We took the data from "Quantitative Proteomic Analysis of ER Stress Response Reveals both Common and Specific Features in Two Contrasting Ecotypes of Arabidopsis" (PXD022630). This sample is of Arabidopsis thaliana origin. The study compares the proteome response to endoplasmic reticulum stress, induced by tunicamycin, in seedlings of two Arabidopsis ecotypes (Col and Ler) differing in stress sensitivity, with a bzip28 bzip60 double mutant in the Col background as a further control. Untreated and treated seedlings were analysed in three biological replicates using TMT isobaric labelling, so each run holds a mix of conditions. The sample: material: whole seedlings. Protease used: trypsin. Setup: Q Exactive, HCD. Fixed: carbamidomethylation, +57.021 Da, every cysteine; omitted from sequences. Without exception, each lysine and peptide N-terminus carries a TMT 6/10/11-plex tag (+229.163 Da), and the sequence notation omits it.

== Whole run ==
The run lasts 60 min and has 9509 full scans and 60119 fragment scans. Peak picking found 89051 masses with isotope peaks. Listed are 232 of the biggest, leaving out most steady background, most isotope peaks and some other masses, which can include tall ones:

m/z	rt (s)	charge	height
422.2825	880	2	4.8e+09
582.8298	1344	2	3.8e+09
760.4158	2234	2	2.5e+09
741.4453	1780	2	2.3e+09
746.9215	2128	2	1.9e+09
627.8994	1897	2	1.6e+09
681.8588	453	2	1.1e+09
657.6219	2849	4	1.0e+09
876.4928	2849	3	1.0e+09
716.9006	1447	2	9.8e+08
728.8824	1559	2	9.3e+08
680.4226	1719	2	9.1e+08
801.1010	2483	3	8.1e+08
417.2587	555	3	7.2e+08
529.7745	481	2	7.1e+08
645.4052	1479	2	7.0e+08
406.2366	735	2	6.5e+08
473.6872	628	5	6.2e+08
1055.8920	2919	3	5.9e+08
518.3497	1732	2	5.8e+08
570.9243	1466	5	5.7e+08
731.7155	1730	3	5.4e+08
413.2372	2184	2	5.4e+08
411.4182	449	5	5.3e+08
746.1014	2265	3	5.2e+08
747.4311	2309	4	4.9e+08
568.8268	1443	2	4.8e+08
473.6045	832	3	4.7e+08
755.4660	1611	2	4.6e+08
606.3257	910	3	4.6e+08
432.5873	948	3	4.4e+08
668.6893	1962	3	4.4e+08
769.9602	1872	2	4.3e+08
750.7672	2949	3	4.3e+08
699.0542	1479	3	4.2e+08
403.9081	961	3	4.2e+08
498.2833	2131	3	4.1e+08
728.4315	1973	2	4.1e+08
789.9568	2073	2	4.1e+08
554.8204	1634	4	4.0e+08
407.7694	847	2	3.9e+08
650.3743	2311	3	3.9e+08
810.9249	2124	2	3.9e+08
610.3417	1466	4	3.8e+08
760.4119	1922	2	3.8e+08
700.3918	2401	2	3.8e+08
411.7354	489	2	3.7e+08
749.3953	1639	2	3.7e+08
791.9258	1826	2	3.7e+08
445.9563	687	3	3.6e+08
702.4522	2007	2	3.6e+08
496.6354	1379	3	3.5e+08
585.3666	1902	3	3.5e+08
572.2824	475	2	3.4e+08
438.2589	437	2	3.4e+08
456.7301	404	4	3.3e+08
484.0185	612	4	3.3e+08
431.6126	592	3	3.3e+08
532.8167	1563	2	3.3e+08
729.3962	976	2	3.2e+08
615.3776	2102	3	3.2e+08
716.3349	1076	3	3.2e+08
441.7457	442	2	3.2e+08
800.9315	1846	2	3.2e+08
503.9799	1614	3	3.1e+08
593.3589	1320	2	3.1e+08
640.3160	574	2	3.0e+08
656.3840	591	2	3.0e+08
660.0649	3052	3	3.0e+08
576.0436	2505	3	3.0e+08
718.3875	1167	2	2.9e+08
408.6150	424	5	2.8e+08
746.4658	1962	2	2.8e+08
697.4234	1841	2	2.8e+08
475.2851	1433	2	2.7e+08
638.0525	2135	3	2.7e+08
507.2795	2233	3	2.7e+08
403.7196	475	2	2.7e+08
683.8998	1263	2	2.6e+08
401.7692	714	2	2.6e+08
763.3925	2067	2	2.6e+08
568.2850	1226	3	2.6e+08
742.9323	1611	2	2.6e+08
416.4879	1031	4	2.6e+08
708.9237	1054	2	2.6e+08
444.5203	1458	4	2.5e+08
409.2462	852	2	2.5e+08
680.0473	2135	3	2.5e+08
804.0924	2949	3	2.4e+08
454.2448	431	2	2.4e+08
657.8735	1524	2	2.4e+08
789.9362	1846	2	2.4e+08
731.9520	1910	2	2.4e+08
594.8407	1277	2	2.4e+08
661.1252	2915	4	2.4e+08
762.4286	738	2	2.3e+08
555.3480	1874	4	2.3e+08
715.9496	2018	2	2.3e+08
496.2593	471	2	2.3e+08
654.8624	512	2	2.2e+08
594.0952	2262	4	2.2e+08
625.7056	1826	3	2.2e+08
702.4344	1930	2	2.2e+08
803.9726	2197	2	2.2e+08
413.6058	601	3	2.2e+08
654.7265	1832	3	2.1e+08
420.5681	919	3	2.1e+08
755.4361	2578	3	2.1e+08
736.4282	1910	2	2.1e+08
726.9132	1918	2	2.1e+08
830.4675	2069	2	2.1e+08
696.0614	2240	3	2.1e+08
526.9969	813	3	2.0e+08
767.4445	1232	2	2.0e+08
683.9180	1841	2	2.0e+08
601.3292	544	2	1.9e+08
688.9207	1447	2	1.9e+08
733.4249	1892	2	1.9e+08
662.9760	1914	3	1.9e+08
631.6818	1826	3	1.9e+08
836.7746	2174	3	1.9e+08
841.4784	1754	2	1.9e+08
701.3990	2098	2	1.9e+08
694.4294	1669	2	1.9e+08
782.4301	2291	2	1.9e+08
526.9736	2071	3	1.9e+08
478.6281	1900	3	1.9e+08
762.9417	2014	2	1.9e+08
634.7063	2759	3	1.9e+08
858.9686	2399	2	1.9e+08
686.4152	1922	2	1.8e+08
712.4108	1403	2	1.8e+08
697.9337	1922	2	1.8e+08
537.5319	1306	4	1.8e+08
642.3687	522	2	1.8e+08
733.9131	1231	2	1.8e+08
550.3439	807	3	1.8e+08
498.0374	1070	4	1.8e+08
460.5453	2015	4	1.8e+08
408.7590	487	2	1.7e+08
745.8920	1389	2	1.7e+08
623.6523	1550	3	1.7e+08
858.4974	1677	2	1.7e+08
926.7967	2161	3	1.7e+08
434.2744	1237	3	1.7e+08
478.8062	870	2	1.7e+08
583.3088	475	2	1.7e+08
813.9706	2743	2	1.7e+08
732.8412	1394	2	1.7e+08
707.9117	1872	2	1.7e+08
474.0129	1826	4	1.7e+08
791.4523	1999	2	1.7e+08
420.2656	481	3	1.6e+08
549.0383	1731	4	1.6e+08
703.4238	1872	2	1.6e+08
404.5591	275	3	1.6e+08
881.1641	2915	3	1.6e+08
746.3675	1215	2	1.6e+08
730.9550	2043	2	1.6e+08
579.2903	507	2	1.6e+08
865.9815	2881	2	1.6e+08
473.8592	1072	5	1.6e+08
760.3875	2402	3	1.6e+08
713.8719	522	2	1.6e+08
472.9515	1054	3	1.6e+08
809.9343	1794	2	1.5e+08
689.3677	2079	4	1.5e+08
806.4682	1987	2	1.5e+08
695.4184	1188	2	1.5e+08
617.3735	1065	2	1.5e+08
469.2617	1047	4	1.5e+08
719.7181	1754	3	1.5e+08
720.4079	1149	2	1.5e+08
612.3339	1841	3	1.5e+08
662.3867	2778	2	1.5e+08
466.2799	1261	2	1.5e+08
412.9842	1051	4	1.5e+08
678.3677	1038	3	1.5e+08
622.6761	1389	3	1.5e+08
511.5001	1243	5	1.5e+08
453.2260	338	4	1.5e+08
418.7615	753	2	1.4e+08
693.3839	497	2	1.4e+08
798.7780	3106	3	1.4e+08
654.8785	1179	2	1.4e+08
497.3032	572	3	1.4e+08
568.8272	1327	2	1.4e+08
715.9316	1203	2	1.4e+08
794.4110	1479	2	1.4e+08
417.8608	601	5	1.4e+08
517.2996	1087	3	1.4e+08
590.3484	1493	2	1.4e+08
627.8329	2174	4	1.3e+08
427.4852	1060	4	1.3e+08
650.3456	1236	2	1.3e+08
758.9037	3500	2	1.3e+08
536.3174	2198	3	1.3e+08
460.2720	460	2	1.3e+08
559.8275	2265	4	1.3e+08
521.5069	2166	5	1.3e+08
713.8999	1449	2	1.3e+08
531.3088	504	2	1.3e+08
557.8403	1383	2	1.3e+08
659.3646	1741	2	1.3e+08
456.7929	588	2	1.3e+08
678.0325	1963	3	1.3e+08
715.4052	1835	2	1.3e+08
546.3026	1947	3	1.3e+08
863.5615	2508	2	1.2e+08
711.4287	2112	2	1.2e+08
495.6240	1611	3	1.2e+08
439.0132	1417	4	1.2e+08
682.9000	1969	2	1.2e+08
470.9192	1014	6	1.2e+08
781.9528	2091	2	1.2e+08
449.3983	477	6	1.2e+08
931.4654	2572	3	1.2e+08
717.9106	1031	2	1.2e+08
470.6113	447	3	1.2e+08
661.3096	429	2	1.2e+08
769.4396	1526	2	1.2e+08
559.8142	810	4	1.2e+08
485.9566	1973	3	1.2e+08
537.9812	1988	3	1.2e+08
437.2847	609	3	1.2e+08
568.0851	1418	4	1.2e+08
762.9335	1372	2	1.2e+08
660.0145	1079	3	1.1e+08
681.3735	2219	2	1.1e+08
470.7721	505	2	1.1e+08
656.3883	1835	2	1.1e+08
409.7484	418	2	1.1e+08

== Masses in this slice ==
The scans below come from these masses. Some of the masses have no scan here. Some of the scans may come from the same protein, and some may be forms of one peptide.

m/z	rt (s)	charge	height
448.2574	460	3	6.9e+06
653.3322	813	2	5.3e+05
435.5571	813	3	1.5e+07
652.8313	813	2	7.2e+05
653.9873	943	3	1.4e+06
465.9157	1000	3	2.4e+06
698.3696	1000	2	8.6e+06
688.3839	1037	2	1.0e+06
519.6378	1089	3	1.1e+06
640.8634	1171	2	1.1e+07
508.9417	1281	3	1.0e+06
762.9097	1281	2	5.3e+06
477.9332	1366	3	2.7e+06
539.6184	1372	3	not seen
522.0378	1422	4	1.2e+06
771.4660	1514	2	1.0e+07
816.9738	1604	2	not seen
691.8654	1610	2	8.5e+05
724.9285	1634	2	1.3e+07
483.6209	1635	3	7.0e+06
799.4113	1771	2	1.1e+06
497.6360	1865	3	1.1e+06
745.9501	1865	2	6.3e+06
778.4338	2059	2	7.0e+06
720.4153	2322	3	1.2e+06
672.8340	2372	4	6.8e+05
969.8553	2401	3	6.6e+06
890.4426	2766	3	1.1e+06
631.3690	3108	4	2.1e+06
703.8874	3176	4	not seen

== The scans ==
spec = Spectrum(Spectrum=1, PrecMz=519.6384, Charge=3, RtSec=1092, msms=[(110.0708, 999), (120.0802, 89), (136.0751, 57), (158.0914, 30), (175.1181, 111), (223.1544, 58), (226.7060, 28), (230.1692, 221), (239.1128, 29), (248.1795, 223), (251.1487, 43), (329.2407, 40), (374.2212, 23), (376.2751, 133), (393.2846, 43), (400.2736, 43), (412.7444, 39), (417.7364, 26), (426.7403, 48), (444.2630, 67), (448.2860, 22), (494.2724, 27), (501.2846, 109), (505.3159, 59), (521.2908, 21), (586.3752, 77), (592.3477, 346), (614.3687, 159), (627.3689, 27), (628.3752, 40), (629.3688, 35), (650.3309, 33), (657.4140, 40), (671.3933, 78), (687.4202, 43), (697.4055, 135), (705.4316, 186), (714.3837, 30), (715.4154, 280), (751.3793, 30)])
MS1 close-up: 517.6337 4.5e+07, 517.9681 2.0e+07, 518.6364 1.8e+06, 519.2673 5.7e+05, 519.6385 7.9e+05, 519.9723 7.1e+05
Peak labels: H immonium (110.0708); int HL-28 (223.1544); cleaved tag (230.1692); int TH (239.1128); int HL (251.1487); b1 (329.2407); y1 (376.2751); y5-18^2+ (412.7444); b6-18^2+ (417.7364); b6^2+ (426.7403); b2 (444.2630); b3 (501.2846); y2 (505.3159); a4 (586.3752); y3 (592.3477); b4 (614.3687); y4-18 (687.4202); b5-18 (697.4055); y4 (705.4316); b5 (715.4154)
Best candidate: VDGITHLSEK (very high)

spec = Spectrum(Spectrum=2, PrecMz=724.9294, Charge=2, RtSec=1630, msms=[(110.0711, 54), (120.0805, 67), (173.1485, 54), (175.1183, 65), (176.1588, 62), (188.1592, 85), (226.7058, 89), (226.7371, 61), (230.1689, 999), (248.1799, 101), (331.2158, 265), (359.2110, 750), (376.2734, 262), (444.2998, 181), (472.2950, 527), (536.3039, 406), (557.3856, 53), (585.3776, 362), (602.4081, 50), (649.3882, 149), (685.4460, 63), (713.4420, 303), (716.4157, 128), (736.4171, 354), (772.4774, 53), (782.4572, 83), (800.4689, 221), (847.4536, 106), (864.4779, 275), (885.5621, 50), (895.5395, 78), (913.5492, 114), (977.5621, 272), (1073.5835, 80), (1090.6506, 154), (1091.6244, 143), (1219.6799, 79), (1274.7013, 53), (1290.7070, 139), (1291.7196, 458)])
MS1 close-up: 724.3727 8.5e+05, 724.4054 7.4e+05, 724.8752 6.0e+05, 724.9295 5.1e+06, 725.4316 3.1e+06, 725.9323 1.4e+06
Peak labels: cleaved tag (230.1689); a1 (331.2158); b1 (359.2110); y1 (376.2734); a2 (444.2998); b2 (472.2950); y2 (536.3039); a3 (557.3856); b3 (585.3776); y3 (649.3882); a4 (685.4460); b4 (713.4420); precursor-17^2+ (716.4157); y4 (736.4171); a5 (772.4774); b5-18 (782.4572); b5 (800.4689); y5-17 (847.4536); y5 (864.4779); a6 (885.5621); b6-18 (895.5395); b6 (913.5492); y6 (977.5621); b7 (1073.5835); y7 (1090.6506)
Best candidate: EILQSICK (very high)

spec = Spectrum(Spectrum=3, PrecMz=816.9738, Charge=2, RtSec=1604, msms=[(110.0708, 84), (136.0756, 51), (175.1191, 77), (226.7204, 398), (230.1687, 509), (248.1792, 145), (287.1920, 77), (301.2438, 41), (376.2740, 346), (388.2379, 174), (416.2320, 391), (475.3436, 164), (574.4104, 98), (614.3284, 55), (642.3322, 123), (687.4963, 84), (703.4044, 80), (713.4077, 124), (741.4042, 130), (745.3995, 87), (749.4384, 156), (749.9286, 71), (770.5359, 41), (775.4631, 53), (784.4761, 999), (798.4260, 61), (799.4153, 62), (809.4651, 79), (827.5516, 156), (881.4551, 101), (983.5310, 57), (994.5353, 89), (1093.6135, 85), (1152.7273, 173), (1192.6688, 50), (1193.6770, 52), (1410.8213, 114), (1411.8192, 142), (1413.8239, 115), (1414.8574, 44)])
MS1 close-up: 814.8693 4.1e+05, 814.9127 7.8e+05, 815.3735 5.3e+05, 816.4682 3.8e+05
Peak labels: cleaved tag (230.1687); b1 (287.1920); y1 (376.2740); a2 (388.2379); b2 (416.2320); y2 (475.3436); y3 (574.4104); a4 (614.3284); b4 (642.3322); y4 (687.4963); a5 (713.4077); b5 (741.4042); y5-64 (770.5359); precursor-64^2+ (784.4761); b6 (798.4260); y6-64 (827.5516); b7-64 (881.4551); b8-64 (994.5353); b9-64 (1093.6135); y9-64 (1152.7273); b10-64 (1192.6688); b10-64 isotope (1193.6770)
Best candidate: GEPEVGM(ox)LVVK picked at isotope +1 (very high)

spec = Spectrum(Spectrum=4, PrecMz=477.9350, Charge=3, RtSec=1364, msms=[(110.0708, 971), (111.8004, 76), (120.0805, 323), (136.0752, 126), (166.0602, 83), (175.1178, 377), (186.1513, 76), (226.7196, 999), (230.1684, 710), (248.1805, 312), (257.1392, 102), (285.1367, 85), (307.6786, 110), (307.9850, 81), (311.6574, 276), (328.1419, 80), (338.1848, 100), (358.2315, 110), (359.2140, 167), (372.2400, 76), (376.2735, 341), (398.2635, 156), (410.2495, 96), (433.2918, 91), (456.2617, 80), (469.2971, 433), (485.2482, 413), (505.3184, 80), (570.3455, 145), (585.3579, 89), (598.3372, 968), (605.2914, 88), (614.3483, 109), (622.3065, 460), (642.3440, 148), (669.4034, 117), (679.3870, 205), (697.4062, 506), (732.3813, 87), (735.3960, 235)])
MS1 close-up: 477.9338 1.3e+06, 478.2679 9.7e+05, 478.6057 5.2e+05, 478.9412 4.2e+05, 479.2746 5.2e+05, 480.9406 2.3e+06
Peak labels: H immonium (110.0708); F immonium (120.0805); Y immonium (136.0752); y1 (175.1178); cleaved tag (230.1684); int HF-28 (257.1392); int HF (285.1367); y4^2+ (311.6574); y2 (338.1848); b2 (398.2635); b3 (469.2971); y3 (485.2482); a4 (570.3455); b4 (598.3372); y4-17 (605.2914); y4 (622.3065); a5 (669.4034); b5-18 (679.3870); b5 (697.4062); y5 (735.3960)
Best candidate: PAAEVIHFYR (very high)

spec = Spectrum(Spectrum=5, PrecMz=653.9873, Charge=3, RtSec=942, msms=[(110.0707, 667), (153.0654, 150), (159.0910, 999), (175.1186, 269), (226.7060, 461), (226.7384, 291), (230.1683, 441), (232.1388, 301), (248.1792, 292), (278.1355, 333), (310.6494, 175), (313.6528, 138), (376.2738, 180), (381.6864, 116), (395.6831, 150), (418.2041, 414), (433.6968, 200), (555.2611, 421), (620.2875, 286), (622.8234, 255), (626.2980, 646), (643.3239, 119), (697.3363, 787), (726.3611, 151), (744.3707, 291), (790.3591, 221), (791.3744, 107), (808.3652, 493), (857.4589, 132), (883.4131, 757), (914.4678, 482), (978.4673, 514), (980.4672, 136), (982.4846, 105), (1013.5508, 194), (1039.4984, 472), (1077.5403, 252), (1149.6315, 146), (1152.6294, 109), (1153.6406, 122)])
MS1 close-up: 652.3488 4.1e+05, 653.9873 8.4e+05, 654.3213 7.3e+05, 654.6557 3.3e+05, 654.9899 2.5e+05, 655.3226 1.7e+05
Peak labels: H immonium (110.0707); W immonium (159.0910); y1 (175.1186); cleaved tag (230.1683); y2 (232.1388); y5^2+ (278.1355); y6^2+ (313.6528); y4 (418.2041); y8-17^2+ (433.6968); y5 (555.2611); b4 (620.2875); y6 (626.2980); b5-64 (643.3239); y7 (697.3363); b6-64 (744.3707); b6-18 (790.3591); b14-18^2+ (791.3744); b6 (808.3652); b7-64 (857.4589); y8 (883.4131); b8-64 (914.4678); b8 (978.4673); precursor^2+ (980.4672); y9 (982.4846); b9-64 (1013.5508); y10 (1039.4984); b9 (1077.5403)
Best candidate: GM(ox)EGSTLGVWAAHGEGR (very high)

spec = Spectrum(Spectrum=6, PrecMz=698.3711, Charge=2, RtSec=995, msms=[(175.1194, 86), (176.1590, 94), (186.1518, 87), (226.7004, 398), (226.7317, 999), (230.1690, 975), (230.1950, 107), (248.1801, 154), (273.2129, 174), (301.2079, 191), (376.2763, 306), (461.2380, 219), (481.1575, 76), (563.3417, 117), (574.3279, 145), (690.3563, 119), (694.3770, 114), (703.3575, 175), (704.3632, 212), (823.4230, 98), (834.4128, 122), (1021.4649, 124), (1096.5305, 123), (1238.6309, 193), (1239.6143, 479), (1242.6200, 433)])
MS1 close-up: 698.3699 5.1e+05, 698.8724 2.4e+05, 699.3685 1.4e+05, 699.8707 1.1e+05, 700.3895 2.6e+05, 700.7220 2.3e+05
Peak labels: cleaved tag (230.1690); a1 (273.2129); b1 (301.2079); y1 (376.2763); b2 (461.2380); b3 (574.3279); b4 (703.3575); b5 (834.4128)
Best candidate: ACIEMGEK (very high)

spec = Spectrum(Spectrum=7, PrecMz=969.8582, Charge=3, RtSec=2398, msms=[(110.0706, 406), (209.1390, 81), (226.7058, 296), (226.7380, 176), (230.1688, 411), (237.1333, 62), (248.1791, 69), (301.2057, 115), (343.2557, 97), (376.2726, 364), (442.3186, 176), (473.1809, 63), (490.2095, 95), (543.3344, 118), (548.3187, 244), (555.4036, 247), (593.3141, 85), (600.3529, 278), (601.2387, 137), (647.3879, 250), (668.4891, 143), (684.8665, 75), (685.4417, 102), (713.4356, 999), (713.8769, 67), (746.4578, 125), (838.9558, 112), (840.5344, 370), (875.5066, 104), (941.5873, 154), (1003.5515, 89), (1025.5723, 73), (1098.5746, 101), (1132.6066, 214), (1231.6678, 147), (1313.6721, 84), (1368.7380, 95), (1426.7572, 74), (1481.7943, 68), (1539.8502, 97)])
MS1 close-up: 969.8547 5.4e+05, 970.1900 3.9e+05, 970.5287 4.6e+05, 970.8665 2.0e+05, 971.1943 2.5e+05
Peak labels: H immonium (110.0706); int HV-28 (209.1390); cleaved tag (230.1688); int HV (237.1333); b1 (301.2057); y1 (376.2726); int PTNC (473.1809); b3 (543.3344); y3 (548.3187); b4 (600.3529); int PTNCQ (601.2387); y4 (647.3879); y10^2+ (684.8665); a5 (685.4417); b5 (713.4356); y5 (746.4578); b13^2+ (838.9558); y6 (875.5066); y7 (1003.5515); b8 (1025.5723); y8 (1132.6066); y9 (1231.6678); b10 (1313.6721); y10 (1368.7380); b11 (1426.7572); y11 (1481.7943); b12 (1539.8502)
Best candidate: AIEGIPTNCQILHVEQEVVGDK (very high)

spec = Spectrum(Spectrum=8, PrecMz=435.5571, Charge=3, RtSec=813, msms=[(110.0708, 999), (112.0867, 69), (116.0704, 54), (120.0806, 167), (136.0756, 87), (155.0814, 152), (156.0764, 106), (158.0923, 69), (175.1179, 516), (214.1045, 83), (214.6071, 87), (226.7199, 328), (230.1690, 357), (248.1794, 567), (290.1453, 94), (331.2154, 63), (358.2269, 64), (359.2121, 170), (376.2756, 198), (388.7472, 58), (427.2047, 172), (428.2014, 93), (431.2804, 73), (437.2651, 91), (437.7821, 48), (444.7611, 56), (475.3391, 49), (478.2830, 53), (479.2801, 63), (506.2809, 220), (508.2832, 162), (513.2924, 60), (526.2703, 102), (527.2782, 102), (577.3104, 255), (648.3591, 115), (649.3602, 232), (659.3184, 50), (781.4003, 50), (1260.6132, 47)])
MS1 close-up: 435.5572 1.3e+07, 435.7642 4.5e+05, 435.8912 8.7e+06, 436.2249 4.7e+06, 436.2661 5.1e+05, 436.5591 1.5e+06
Peak labels: H immonium (110.0708); R-17 immonium (112.0867); F immonium (120.0806); y1-17 (158.0923); y1 (175.1179); y3^2+ (214.1045); cleaved tag (230.1690); y2 (290.1453); a1 (331.2154); b1 (359.2121); y3 (427.2047); y3 isotope (428.2014); a2 (478.2830); b2 (506.2809); y4 (526.2703); b3 (577.3104); b4 (648.3591)
Best candidate: EFAAMVHDR (very high)

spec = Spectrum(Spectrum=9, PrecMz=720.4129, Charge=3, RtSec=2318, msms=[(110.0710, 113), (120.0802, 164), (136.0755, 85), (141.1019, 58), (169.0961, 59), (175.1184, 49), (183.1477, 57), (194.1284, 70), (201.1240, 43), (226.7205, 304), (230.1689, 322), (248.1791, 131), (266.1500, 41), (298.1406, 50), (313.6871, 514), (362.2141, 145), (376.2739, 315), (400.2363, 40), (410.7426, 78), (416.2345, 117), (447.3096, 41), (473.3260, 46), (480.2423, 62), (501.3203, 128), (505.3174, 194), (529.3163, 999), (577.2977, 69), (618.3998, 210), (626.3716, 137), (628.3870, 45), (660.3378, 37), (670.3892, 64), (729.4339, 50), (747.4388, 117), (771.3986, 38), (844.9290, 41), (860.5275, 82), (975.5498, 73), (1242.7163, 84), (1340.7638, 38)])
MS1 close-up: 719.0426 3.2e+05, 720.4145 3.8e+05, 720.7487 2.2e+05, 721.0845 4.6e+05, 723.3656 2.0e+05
Peak labels: int PA-28 (141.1019); int PA (169.0961); cleaved tag (230.1689); int PPA (266.1500); y1 (376.2739); b2 (416.2345); int PPAVD (480.2423); a3 (501.3203); y2 (505.3174); b3 (529.3163); int PPPAVD (577.2977); y3 (618.3998); b4 (626.3716); y10^2+ (670.3892); y4-18 (729.4339); y4 (747.4388); y5 (860.5275); y6 (975.5498); y9 (1242.7163)
Best candidate: EGLPPPPPAVDLELEK (very high)

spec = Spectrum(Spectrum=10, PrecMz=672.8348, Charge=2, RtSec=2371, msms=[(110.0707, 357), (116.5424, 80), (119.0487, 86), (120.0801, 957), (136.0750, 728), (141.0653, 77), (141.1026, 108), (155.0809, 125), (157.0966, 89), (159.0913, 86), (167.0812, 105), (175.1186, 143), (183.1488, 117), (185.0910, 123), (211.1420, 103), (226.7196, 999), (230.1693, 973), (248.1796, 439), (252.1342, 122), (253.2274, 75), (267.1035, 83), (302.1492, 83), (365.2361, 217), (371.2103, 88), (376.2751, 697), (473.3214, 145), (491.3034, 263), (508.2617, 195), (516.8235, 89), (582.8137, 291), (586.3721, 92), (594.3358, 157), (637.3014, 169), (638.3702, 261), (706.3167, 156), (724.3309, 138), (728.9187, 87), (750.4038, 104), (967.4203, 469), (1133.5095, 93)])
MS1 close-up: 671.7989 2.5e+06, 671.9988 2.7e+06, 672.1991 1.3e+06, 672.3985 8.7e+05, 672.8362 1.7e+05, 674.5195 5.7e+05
Peak labels: no ion series assigned
Best candidate: unknown

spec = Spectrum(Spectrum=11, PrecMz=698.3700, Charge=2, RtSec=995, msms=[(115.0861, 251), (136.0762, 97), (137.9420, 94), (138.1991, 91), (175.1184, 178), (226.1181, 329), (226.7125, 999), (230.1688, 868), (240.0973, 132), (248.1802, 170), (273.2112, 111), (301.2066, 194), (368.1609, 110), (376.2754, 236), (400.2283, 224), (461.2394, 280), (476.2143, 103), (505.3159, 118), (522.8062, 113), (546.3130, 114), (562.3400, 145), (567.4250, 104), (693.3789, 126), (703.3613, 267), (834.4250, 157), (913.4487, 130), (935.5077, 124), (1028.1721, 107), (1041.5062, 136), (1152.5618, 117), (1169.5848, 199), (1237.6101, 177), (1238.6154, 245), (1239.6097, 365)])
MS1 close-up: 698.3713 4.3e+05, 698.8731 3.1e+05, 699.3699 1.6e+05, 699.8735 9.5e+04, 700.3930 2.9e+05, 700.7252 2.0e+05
Same precursor as scan 6 and at about the same time. The peaks in common include scan 6's b1, b2, b4 and y1.
Peak labels: cleaved tag (230.1688); a1 (273.2112); b1 (301.2066); y1 (376.2754); b2 (461.2394); y2 (505.3159); y3 (562.3400); y4 (693.3789); b4 (703.3613); y6 (935.5077)
Best candidate: ACIEMGEK (very high)

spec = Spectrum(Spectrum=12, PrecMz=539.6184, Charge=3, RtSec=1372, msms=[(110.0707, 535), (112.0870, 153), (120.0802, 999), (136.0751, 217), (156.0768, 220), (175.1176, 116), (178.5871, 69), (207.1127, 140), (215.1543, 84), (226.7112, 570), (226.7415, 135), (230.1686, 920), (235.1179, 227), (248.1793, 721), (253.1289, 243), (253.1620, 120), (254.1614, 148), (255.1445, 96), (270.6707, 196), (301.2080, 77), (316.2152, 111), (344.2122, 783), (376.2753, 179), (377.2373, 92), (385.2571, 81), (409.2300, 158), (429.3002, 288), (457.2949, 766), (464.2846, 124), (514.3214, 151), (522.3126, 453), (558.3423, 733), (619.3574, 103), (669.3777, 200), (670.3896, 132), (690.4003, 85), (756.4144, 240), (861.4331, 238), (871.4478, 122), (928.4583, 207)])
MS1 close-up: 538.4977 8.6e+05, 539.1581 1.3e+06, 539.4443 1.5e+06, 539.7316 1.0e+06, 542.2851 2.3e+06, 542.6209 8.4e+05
Peak labels: H immonium (110.0707); R-17 immonium (112.0870); F immonium (120.0802); y1 (156.0768); cleaved tag (230.1686); y2-18 (235.1179); y2 (253.1289); int RP (254.1614); a1 (316.2152); b1 (344.2122); y3 (409.2300); a2 (429.3002); b2 (457.2949); y4 (522.3126); b3 (558.3423); y5 (669.3777); y5 isotope (670.3896); y6 (756.4144); b6 (861.4331); y7 (871.4478); y8 (928.4583)
Best candidate: NITMGDSFIRPH (very high)

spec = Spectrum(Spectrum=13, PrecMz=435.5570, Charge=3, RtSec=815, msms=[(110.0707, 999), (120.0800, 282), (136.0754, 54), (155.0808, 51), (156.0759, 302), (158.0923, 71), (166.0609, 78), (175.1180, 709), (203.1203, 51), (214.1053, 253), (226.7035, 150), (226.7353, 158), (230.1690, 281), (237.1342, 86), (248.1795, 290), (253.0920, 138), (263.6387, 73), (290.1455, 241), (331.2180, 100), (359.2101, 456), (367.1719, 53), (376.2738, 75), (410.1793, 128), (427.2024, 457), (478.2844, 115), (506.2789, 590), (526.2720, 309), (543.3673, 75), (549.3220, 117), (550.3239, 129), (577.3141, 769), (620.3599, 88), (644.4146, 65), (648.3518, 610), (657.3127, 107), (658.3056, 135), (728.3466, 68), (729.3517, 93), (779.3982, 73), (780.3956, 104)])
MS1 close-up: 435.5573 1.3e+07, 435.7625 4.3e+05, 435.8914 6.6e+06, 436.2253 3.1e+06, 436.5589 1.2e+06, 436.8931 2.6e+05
Same precursor as scan 8 and at about the same time. Shared peaks include that scan's b2, b3, b4, y1, y2, y3, y3^2+ and y4.
Peak labels: H immonium (110.0707); F immonium (120.0800); y1-17 (158.0923); y1 (175.1180); y3^2+ (214.1053); cleaved tag (230.1690); int VH (237.1342); int HD (253.0920); y4^2+ (263.6387); y2 (290.1455); a1 (331.2180); b1 (359.2101); y3-17 (410.1793); y3 (427.2024); a2 (478.2844); b2 (506.2789); y4 (526.2720); a3 (549.3220); b3 (577.3141); a4 (620.3599); b4 (648.3518); y5 (657.3127); y6 (728.3466); b5 (779.3982)
Best candidate: EFAAMVHDR (very high)

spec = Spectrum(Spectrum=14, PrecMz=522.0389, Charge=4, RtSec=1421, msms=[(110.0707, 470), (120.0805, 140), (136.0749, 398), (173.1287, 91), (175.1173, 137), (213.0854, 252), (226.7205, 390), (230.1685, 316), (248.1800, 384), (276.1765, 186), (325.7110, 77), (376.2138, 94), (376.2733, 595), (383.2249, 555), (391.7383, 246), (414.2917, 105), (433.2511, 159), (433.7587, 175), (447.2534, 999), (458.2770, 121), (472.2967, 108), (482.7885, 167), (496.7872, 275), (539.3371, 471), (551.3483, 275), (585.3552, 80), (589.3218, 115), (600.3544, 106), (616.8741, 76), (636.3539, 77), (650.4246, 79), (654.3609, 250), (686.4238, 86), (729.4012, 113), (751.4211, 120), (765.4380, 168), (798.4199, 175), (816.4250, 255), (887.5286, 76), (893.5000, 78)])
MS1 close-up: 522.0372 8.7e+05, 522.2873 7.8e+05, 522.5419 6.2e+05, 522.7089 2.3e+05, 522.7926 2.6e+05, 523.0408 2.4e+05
Peak labels: H immonium (110.0707); Y immonium (136.0749); int DP (213.0854); cleaved tag (230.1685); b3^2+ (276.1765); b4^2+ (325.7110); y4^2+ (376.2138); y1 (376.2733); b5^2+ (383.2249); b2 (414.2917); b6^2+ (447.2534); b7^2+ (496.7872); y2 (539.3371); b3 (551.3483); y3-18 (636.3539); y3 (654.3609); y4 (751.4211); b5 (765.4380); b6 (893.5000)
Best candidate: LAHVDQVINDPDYK (very high)

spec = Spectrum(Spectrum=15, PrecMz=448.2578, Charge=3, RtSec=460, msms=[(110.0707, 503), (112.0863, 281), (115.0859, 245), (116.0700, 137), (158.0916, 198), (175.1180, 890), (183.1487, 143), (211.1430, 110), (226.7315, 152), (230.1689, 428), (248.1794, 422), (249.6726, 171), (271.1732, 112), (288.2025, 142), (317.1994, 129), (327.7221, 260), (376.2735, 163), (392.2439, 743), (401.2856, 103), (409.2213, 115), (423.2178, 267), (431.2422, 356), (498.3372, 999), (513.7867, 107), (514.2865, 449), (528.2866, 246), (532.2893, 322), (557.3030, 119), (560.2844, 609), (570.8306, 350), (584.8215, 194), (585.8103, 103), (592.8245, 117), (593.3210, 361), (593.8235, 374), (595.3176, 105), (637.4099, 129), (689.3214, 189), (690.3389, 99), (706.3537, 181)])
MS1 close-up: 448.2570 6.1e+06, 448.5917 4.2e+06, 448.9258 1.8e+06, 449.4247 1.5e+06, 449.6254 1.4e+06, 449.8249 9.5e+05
Peak labels: R-17 immonium (112.0863); y1-17 (158.0916); y1 (175.1180); int PI-28 (183.1487); int PI (211.1430); cleaved tag (230.1689); y4^2+ (249.6726); y2-17 (271.1732); y2 (288.2025); b1 (317.1994); y5^2+ (327.7221); y6^2+ (392.2439); y3 (401.2856); b5^2+ (423.2178); b2 (431.2422); y4 (498.3372); y8^2+ (513.7867); b7^2+ (528.2866); a3 (532.2893); b3 (560.2844); b8^2+ (584.8215); y5-17 (637.4099); b4 (689.3214)
Best candidate: SNEERPILR (very high)

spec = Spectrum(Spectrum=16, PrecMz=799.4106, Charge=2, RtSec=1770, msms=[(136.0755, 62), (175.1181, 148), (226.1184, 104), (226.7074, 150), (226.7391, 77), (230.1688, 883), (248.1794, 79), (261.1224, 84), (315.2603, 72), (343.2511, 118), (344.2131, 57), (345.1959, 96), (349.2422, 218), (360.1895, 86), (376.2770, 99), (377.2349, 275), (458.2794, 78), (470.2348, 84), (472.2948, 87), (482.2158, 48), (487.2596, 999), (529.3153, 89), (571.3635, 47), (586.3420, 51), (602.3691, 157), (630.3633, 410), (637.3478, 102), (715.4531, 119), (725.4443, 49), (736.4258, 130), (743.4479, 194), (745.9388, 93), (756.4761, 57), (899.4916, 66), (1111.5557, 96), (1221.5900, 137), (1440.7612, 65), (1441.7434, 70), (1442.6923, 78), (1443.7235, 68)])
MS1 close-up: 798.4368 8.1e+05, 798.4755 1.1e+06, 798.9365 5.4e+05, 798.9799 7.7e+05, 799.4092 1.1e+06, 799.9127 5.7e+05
Peak labels: Y immonium (136.0755); y1 (175.1181); cleaved tag (230.1688); a1 (349.2422); int PYV (360.1895); b1 (377.2349); y4-17 (470.2348); y4 (487.2596); b3 (637.3478); b4 (736.4258); b5 (899.4916); b7 (1111.5557); y10 (1221.5900)
Best candidate: FPYVYPDPQSR (very high)

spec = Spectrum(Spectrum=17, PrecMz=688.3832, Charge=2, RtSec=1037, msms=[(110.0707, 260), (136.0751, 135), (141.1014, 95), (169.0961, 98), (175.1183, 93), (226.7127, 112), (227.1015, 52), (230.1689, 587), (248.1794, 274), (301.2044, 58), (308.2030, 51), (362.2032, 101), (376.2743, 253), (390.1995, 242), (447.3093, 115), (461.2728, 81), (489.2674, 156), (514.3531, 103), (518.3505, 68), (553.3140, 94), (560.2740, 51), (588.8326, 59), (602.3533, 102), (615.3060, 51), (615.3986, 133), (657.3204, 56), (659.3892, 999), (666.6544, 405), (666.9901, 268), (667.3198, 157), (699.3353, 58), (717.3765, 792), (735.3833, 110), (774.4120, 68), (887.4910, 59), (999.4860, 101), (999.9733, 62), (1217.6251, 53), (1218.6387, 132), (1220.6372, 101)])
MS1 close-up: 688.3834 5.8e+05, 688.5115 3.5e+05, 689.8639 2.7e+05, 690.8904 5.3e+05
Peak labels: cleaved tag (230.1689); a1 (362.2032); y1 (376.2743); b1 (390.1995); a2 (461.2728); b2 (489.2674); b3 (602.3533); y4 (659.3892); b4 (717.3765); y5 (774.4120)
Best candidate: CVLDPGEK (very high)

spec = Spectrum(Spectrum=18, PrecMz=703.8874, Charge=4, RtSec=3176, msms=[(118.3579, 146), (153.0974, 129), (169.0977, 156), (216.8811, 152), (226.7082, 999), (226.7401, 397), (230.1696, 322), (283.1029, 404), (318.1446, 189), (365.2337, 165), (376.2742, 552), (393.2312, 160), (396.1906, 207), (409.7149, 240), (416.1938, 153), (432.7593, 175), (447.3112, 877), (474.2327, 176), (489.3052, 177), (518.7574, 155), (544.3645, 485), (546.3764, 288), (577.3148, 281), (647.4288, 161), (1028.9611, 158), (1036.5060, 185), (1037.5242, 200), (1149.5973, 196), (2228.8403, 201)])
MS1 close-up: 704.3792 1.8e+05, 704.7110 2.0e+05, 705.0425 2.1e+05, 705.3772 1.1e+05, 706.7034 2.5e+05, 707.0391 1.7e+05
Peak labels: cleaved tag (230.1696); int LM(ox)G (318.1446); a1 (365.2337); y1 (376.2742); b1 (393.2312); y2 (447.3112); y3 (546.3764); b3 (577.3148); y4 (647.4288); b8 (1036.5060); b8 isotope (1037.5242); b9 (1149.5973)
Best candidate: YPSTGTEAILM(ox)GILVEGTSTVAK (high)

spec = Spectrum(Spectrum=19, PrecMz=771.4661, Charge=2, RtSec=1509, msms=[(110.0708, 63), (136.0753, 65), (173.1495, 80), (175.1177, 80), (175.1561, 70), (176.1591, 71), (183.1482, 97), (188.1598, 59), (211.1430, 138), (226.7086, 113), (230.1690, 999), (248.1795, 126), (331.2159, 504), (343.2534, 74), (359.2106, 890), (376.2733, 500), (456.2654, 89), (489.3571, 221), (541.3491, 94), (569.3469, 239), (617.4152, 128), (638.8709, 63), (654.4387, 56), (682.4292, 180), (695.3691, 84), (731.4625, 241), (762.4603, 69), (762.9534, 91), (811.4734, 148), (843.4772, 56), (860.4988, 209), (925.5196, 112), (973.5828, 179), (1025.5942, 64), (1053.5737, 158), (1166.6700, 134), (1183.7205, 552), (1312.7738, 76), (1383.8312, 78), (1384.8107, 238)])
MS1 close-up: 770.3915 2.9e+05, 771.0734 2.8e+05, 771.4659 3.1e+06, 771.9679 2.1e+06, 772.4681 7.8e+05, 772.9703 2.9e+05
Peak labels: int PL-28 (183.1482); int PL (211.1430); cleaved tag (230.1690); a1 (331.2159); b1 (359.2106); y1 (376.2733); b2 (456.2654); y2 (489.3571); a3 (541.3491); b3 (569.3469); y3 (617.4152); a4 (654.4387); b4 (682.4292); int PLLENQ (695.3691); y4 (731.4625); precursor-18^2+ (762.4603); precursor-17^2+ (762.9534); b5 (811.4734); y5-17 (843.4772); y5 (860.4988); b6 (925.5196); y6 (973.5828); b7 (1053.5737); y8 (1183.7205)
Best candidate: EPLLENQIK (very high)

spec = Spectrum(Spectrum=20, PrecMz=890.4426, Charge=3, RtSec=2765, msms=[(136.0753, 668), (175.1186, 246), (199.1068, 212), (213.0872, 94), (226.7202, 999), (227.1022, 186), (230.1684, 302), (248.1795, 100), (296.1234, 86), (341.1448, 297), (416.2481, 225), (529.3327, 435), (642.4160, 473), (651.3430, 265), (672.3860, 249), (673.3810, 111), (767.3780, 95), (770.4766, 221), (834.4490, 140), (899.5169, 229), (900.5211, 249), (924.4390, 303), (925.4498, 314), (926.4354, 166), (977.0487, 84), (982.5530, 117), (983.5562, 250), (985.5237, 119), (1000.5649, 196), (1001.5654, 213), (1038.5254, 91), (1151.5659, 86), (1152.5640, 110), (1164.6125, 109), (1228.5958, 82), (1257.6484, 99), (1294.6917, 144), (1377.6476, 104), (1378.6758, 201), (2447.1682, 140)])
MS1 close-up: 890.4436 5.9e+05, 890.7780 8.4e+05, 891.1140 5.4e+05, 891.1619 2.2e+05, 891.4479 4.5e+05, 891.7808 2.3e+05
Peak labels: Y immonium (136.0753); y1 (175.1186); int EP-28 (199.1068); int EP (227.1022); cleaved tag (230.1684); int PEN (341.1448); b1 (416.2481); b2 (529.3327); b3 (642.4160); y5 (651.3430); b4 (770.4766); b5 (899.5169); b5 isotope (900.5211); y8 (924.4390); y8 isotope (925.4498); b6-18 (982.5530); b6 (1000.5649); b6 isotope (1001.5654); y10 (1151.5659); y10 isotope (1152.5640)
Best candidate: WILQETYEPENLGTDSFLER (very high)

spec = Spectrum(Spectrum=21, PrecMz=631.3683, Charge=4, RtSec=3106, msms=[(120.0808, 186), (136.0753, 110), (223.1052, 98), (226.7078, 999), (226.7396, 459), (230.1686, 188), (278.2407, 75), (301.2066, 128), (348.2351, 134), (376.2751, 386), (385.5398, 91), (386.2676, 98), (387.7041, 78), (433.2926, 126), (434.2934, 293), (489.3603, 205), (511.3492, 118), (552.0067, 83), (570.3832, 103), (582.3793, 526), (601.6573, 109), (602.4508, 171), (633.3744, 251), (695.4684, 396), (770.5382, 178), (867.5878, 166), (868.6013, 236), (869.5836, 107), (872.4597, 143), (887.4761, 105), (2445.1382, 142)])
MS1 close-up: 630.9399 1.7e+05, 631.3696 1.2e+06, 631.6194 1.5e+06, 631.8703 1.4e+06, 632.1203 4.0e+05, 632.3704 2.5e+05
Peak labels: cleaved tag (230.1686); b1 (301.2066); y1 (376.2751); y6^2+ (434.2934); y2 (489.3603); b3 (511.3492); b4 (582.3793); y3 (602.4508); b5 (695.4684); y5 (770.5382); y6 (867.5878)
Best candidate: APIAILGAEIDQM(ox)SPPALLK (high)

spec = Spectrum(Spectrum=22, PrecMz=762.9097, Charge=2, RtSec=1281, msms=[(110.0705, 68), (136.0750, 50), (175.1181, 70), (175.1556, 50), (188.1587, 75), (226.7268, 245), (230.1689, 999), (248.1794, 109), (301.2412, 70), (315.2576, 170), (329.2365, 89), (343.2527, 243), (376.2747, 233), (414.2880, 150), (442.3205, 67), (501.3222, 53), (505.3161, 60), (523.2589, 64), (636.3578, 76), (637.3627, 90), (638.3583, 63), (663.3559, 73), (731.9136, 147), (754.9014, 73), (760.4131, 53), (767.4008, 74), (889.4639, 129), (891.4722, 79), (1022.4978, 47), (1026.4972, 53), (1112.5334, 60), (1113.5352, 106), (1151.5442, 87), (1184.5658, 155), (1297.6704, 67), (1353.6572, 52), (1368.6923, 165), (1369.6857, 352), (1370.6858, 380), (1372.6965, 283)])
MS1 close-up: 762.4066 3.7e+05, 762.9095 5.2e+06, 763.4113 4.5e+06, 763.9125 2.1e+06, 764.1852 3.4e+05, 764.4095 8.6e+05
Peak labels: cleaved tag (230.1689); a1 (315.2576); b1 (343.2527); y1 (376.2747); b2 (414.2880); b3 (501.3222); y2 (505.3161); y3 (636.3578); b5 (760.4131); b6 (889.4639)
Best candidate: LASCVEMEK (very high)

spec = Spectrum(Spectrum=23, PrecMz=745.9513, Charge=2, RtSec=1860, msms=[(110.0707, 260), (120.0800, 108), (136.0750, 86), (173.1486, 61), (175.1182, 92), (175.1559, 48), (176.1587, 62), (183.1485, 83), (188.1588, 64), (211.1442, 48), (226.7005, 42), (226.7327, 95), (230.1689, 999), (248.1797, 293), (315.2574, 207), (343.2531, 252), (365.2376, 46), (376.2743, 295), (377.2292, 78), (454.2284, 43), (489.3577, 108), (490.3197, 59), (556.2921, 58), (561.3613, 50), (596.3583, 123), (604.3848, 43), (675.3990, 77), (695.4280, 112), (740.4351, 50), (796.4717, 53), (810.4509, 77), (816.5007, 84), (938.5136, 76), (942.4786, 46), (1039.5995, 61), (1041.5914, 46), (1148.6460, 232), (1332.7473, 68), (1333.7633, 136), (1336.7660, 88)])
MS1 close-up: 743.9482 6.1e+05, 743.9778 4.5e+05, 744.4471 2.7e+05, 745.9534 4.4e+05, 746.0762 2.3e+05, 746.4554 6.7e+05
Peak labels: F immonium (120.0800); cleaved tag (230.1689); y1 (376.2743); y2 (489.3577); b2 (490.3197); b3 (561.3613); b4 (675.3990); y5 (816.5007)
Best candidate: FLANPTEIK (very high)

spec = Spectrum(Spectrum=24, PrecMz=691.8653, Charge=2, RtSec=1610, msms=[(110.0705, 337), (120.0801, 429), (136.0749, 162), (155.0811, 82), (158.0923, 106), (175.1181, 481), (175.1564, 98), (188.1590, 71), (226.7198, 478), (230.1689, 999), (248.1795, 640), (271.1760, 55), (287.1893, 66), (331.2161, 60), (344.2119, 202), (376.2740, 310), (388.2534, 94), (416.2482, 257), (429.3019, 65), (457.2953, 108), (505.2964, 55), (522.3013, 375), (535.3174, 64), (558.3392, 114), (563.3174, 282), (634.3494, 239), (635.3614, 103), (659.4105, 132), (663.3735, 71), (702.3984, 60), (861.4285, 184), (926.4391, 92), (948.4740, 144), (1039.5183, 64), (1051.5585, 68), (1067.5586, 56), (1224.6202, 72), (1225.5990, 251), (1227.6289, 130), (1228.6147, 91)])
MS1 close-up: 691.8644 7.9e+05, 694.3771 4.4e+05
Relative to scan 12, this peptide measures about 234.12 Da lighter. Shared peaks include that scan's b1, b2, b3 and b6. Moved by the same mass: that scan's y3 to 175.1181 (y1 here), y6 to 522.3013 (y4 here).
Peak labels: F immonium (120.0801); y1-17 (158.0923); y1 (175.1181); cleaved tag (230.1689); y2-17 (271.1760); b1 (344.2119); a2 (429.3019); b2 (457.2953); y4 (522.3013); b3 (558.3392); b6 (861.4285); y8 (926.4391); y9 (1039.5183)
Best candidate: NITMGDSFIR (very high)

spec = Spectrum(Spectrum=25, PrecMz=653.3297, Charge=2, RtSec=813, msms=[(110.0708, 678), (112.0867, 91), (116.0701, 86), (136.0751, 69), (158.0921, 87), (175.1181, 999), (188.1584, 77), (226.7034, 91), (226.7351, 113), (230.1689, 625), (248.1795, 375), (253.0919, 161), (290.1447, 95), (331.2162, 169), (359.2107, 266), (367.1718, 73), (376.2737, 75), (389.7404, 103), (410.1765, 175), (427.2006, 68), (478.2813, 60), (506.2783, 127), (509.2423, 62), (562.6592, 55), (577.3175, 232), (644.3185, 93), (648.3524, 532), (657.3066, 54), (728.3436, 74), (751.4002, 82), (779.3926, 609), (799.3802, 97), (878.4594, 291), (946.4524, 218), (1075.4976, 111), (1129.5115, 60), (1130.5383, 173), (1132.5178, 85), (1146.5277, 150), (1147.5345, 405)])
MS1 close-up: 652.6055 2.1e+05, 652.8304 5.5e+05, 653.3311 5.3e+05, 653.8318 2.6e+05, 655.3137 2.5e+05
Peak labels: H immonium (110.0708); R-17 immonium (112.0867); y1-17 (158.0921); y1 (175.1181); cleaved tag (230.1689); int HD (253.0919); y2 (290.1447); a1 (331.2162); b1 (359.2107); y3-17 (410.1765); y3 (427.2006); a2 (478.2813); b2 (506.2783); y4-17 (509.2423); b3 (577.3175); precursor-17^2+ (644.3185); b4 (648.3524); y5 (657.3066); y6 (728.3436); a5 (751.4002); b5 (779.3926); y7 (799.3802); b6 (878.4594); y8 (946.4524); b8 (1130.5383)
Best candidate: EFAAMVHDR picked at isotope +1 (high)

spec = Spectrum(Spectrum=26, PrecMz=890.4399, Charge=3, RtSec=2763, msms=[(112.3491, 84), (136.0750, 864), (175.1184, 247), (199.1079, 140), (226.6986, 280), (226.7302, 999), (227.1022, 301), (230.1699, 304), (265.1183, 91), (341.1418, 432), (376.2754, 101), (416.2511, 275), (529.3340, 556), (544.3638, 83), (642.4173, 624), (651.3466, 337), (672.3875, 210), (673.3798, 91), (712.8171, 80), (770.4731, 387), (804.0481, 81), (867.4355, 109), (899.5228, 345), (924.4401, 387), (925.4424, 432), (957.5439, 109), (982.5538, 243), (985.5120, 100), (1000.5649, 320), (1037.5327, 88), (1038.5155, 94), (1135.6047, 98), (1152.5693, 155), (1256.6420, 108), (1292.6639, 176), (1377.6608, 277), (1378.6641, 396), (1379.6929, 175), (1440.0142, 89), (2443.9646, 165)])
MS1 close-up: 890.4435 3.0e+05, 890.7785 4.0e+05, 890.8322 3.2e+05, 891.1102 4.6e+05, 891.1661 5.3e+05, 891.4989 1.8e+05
The same precursor as scan 20 and at about the same time. Shared peaks include scan 20's b2, b3, b4, b5, b6, y1, y5 and y8.
Peak labels: Y immonium (136.0750); y1 (175.1184); int EP-28 (199.1079); int EP (227.1022); cleaved tag (230.1699); int TY (265.1183); int PEN (341.1418); b1 (416.2511); b2 (529.3340); b3 (642.4173); y5 (651.3466); b4 (770.4731); b5 (899.5228); y8 (924.4401); y8 isotope (925.4424); b6-18 (982.5538); b6 (1000.5649); y9 (1037.5327); b8 (1292.6639); y12 (1377.6608); y12 isotope (1378.6641)
Best candidate: WILQETYEPENLGTDSFLER (high)

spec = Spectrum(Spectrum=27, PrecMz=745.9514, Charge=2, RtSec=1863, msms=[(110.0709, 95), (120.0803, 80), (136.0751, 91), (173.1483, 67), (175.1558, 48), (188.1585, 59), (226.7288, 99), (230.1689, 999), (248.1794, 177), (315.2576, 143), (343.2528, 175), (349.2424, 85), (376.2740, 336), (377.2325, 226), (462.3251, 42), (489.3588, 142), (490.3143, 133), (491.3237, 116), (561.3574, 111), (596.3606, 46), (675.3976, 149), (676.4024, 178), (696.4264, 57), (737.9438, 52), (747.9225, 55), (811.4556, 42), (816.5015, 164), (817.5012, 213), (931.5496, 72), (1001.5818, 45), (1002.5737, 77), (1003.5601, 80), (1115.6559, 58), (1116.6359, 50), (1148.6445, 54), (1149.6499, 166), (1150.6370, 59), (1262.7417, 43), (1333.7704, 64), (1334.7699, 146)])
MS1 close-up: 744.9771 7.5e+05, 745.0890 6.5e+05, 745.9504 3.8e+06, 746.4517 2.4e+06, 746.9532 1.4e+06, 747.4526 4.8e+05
The same precursor as scan 23 and at about the same time. Recurring here: that scan's b2, b3, b4, y1, y2 and y5.
Peak labels: F immonium (120.0803); cleaved tag (230.1689); a1 (349.2424); y1 (376.2740); b1 (377.2325); a2 (462.3251); y2 (489.3588); b2 (490.3143); b3 (561.3574); b4 (675.3976); y5 (816.5015); y7 (1001.5818)
Best candidate: FLANPTEIK (very high)

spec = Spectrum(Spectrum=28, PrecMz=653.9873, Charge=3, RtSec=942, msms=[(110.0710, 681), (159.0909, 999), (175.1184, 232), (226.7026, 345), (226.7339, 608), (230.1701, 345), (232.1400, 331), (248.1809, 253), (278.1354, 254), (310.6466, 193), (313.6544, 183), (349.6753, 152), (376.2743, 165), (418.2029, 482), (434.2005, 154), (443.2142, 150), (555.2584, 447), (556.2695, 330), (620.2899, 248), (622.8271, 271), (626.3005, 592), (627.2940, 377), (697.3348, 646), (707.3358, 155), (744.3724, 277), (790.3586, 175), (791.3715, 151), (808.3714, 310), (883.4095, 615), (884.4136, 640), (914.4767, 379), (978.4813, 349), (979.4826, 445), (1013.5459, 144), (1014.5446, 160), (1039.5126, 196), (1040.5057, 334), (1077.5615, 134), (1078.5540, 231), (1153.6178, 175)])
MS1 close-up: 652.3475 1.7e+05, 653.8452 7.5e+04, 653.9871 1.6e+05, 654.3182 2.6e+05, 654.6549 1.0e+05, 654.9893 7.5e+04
The same precursor as scan 5 and at about the same time. Shared peaks include that scan's y4, y5, y5^2+, y6, y6^2+, y7, y8 and y10.
Peak labels: H immonium (110.0710); W immonium (159.0909); y1 (175.1184); cleaved tag (230.1701); y2 (232.1400); y5^2+ (278.1354); y6^2+ (313.6544); y4 (418.2029); y5 (555.2584); y5 isotope (556.2695); b4 (620.2899); y6 (626.3005); y6 isotope (627.2940); y7 (697.3348); b5 (707.3358); b6-64 (744.3724); b6-18 (790.3586); b14-18^2+ (791.3715); b6 (808.3714); y8 (883.4095); b16-18^2+ (884.4136); b8-64 (914.4767); b8 (978.4813); b9-64 (1013.5459); b9-64 isotope (1014.5446); y10 (1039.5126); b9 (1077.5615)
Best candidate: GM(ox)EGSTLGVWAAHGEGR (very high)

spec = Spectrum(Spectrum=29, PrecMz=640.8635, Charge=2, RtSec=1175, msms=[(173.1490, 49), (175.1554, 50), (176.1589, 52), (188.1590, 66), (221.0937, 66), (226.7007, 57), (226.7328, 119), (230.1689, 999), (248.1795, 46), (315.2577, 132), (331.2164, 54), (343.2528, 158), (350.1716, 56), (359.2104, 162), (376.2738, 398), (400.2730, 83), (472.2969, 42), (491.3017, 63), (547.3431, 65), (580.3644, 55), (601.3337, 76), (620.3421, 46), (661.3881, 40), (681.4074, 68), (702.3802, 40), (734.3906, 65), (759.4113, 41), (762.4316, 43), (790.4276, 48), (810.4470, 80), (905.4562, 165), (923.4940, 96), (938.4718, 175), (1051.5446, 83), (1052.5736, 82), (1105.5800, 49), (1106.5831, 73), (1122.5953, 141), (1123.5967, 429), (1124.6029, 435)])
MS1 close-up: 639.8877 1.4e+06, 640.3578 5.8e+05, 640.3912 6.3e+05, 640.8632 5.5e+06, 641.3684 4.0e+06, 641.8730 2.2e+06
Peak labels: cleaved tag (230.1689); a1 (315.2577); b1 (343.2528); y1 (376.2738); b2 (400.2730); y2 (491.3017); b3 (547.3431); y3 (620.3421); b4 (661.3881); y4 (734.3906); a5 (762.4316); b5 (790.4276); b6 (905.4562); y6 (938.4718)
Best candidate: LGFNEDK (very high)

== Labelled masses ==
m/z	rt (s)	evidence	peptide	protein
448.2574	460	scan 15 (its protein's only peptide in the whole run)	SNEERPILR	DNA-directed RNA polymerase subunit beta (A8MR80) (rests on one peptide)
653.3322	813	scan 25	EFAAMVHDR picked at isotope +1	At1g74260
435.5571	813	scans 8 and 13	EFAAMVHDR	At1g74260
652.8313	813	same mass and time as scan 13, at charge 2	EFAAMVHDR	At1g74260
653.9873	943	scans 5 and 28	GM(ox)EGSTLGVWAAHGEGR	At1g74260
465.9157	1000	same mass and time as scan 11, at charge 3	ACIEMGEK	At1g74260
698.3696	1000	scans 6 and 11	ACIEMGEK	At1g74260
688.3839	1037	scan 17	CVLDPGEK	HISN6A
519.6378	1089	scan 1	VDGITHLSEK	At1g74260
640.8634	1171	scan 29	LGFNEDK	CLPT1
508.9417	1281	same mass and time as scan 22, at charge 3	LASCVEMEK	At1g74260
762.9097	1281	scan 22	LASCVEMEK	At1g74260
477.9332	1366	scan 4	PAAEVIHFYR	At1g74260
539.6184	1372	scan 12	NITMGDSFIRPH	HISN6A
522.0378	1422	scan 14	LAHVDQVINDPDYK	ABCF3
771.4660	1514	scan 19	EPLLENQIK	At1g74260
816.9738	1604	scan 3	GEPEVGM(ox)LVVK picked at isotope +1	At1g74260
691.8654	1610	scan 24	NITMGDSFIR	HISN6A
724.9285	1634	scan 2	EILQSICK	At1g74260
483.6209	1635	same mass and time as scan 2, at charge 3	EILQSICK	At1g74260
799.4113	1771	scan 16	FPYVYPDPQSR	HISN6A
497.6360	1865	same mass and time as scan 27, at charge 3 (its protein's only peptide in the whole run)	FLANPTEIK	CUL3A (or a close relative) (rests on one peptide)
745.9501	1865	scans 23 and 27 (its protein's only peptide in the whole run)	FLANPTEIK	CUL3A (or a close relative) (rests on one peptide)
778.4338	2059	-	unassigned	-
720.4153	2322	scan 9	EGLPPPPPAVDLELEK	At1g74260
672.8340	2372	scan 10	unassigned	-
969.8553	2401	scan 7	AIEGIPTNCQILHVEQEVVGDK	ABCF3
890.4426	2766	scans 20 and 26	WILQETYEPENLGTDSFLER	At1g74260
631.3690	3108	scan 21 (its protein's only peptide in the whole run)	APIAILGAEIDQM(ox)SPPALLK	Dienelactone hydrolase domain-containing protein (A0A654FBX6) (rests on one peptide)
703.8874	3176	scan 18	YPSTGTEAILM(ox)GILVEGTSTVAK	CLPT1

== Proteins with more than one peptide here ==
- Scans 1, 2, 3, 4, 5, 6, 8, 9, 11, 13, 19, 20, 22, 25, 26 and 28: 11 peptides of Probable phosphoribosylformylglycinamidine synthase, chloroplastic/mitochondrial (At1g74260, Q9M8D3). These scans cover residues 83-92, 143-162, 216-233, 526-536, 585-592, 657-664, 696-711, 1071-1080, 1101-1109 and 1290-1306 of its 1407 residues.
- Scans 7 and 14: 2 peptides of ABC transporter F family member 3 (ABCF3, Q8H0V6). These scans cover residues 224-245 and 476-489 of its 715 residues.
- Scans 12, 16, 17 and 24: 4 peptides of Histidinol-phosphate aminotransferase 1, chloroplastic (HISN6A, B9DHD3). These scans cover residues 53-64, 116-126 and 159-166 of its 417 residues.
- Scans 18 and 29: 2 peptides of ATP-dependent Clp protease ATP-binding subunit CLPT1, chloroplastic (CLPT1, Q93WL3). These scans cover residues 106-128 and 211-217 of its 238 residues.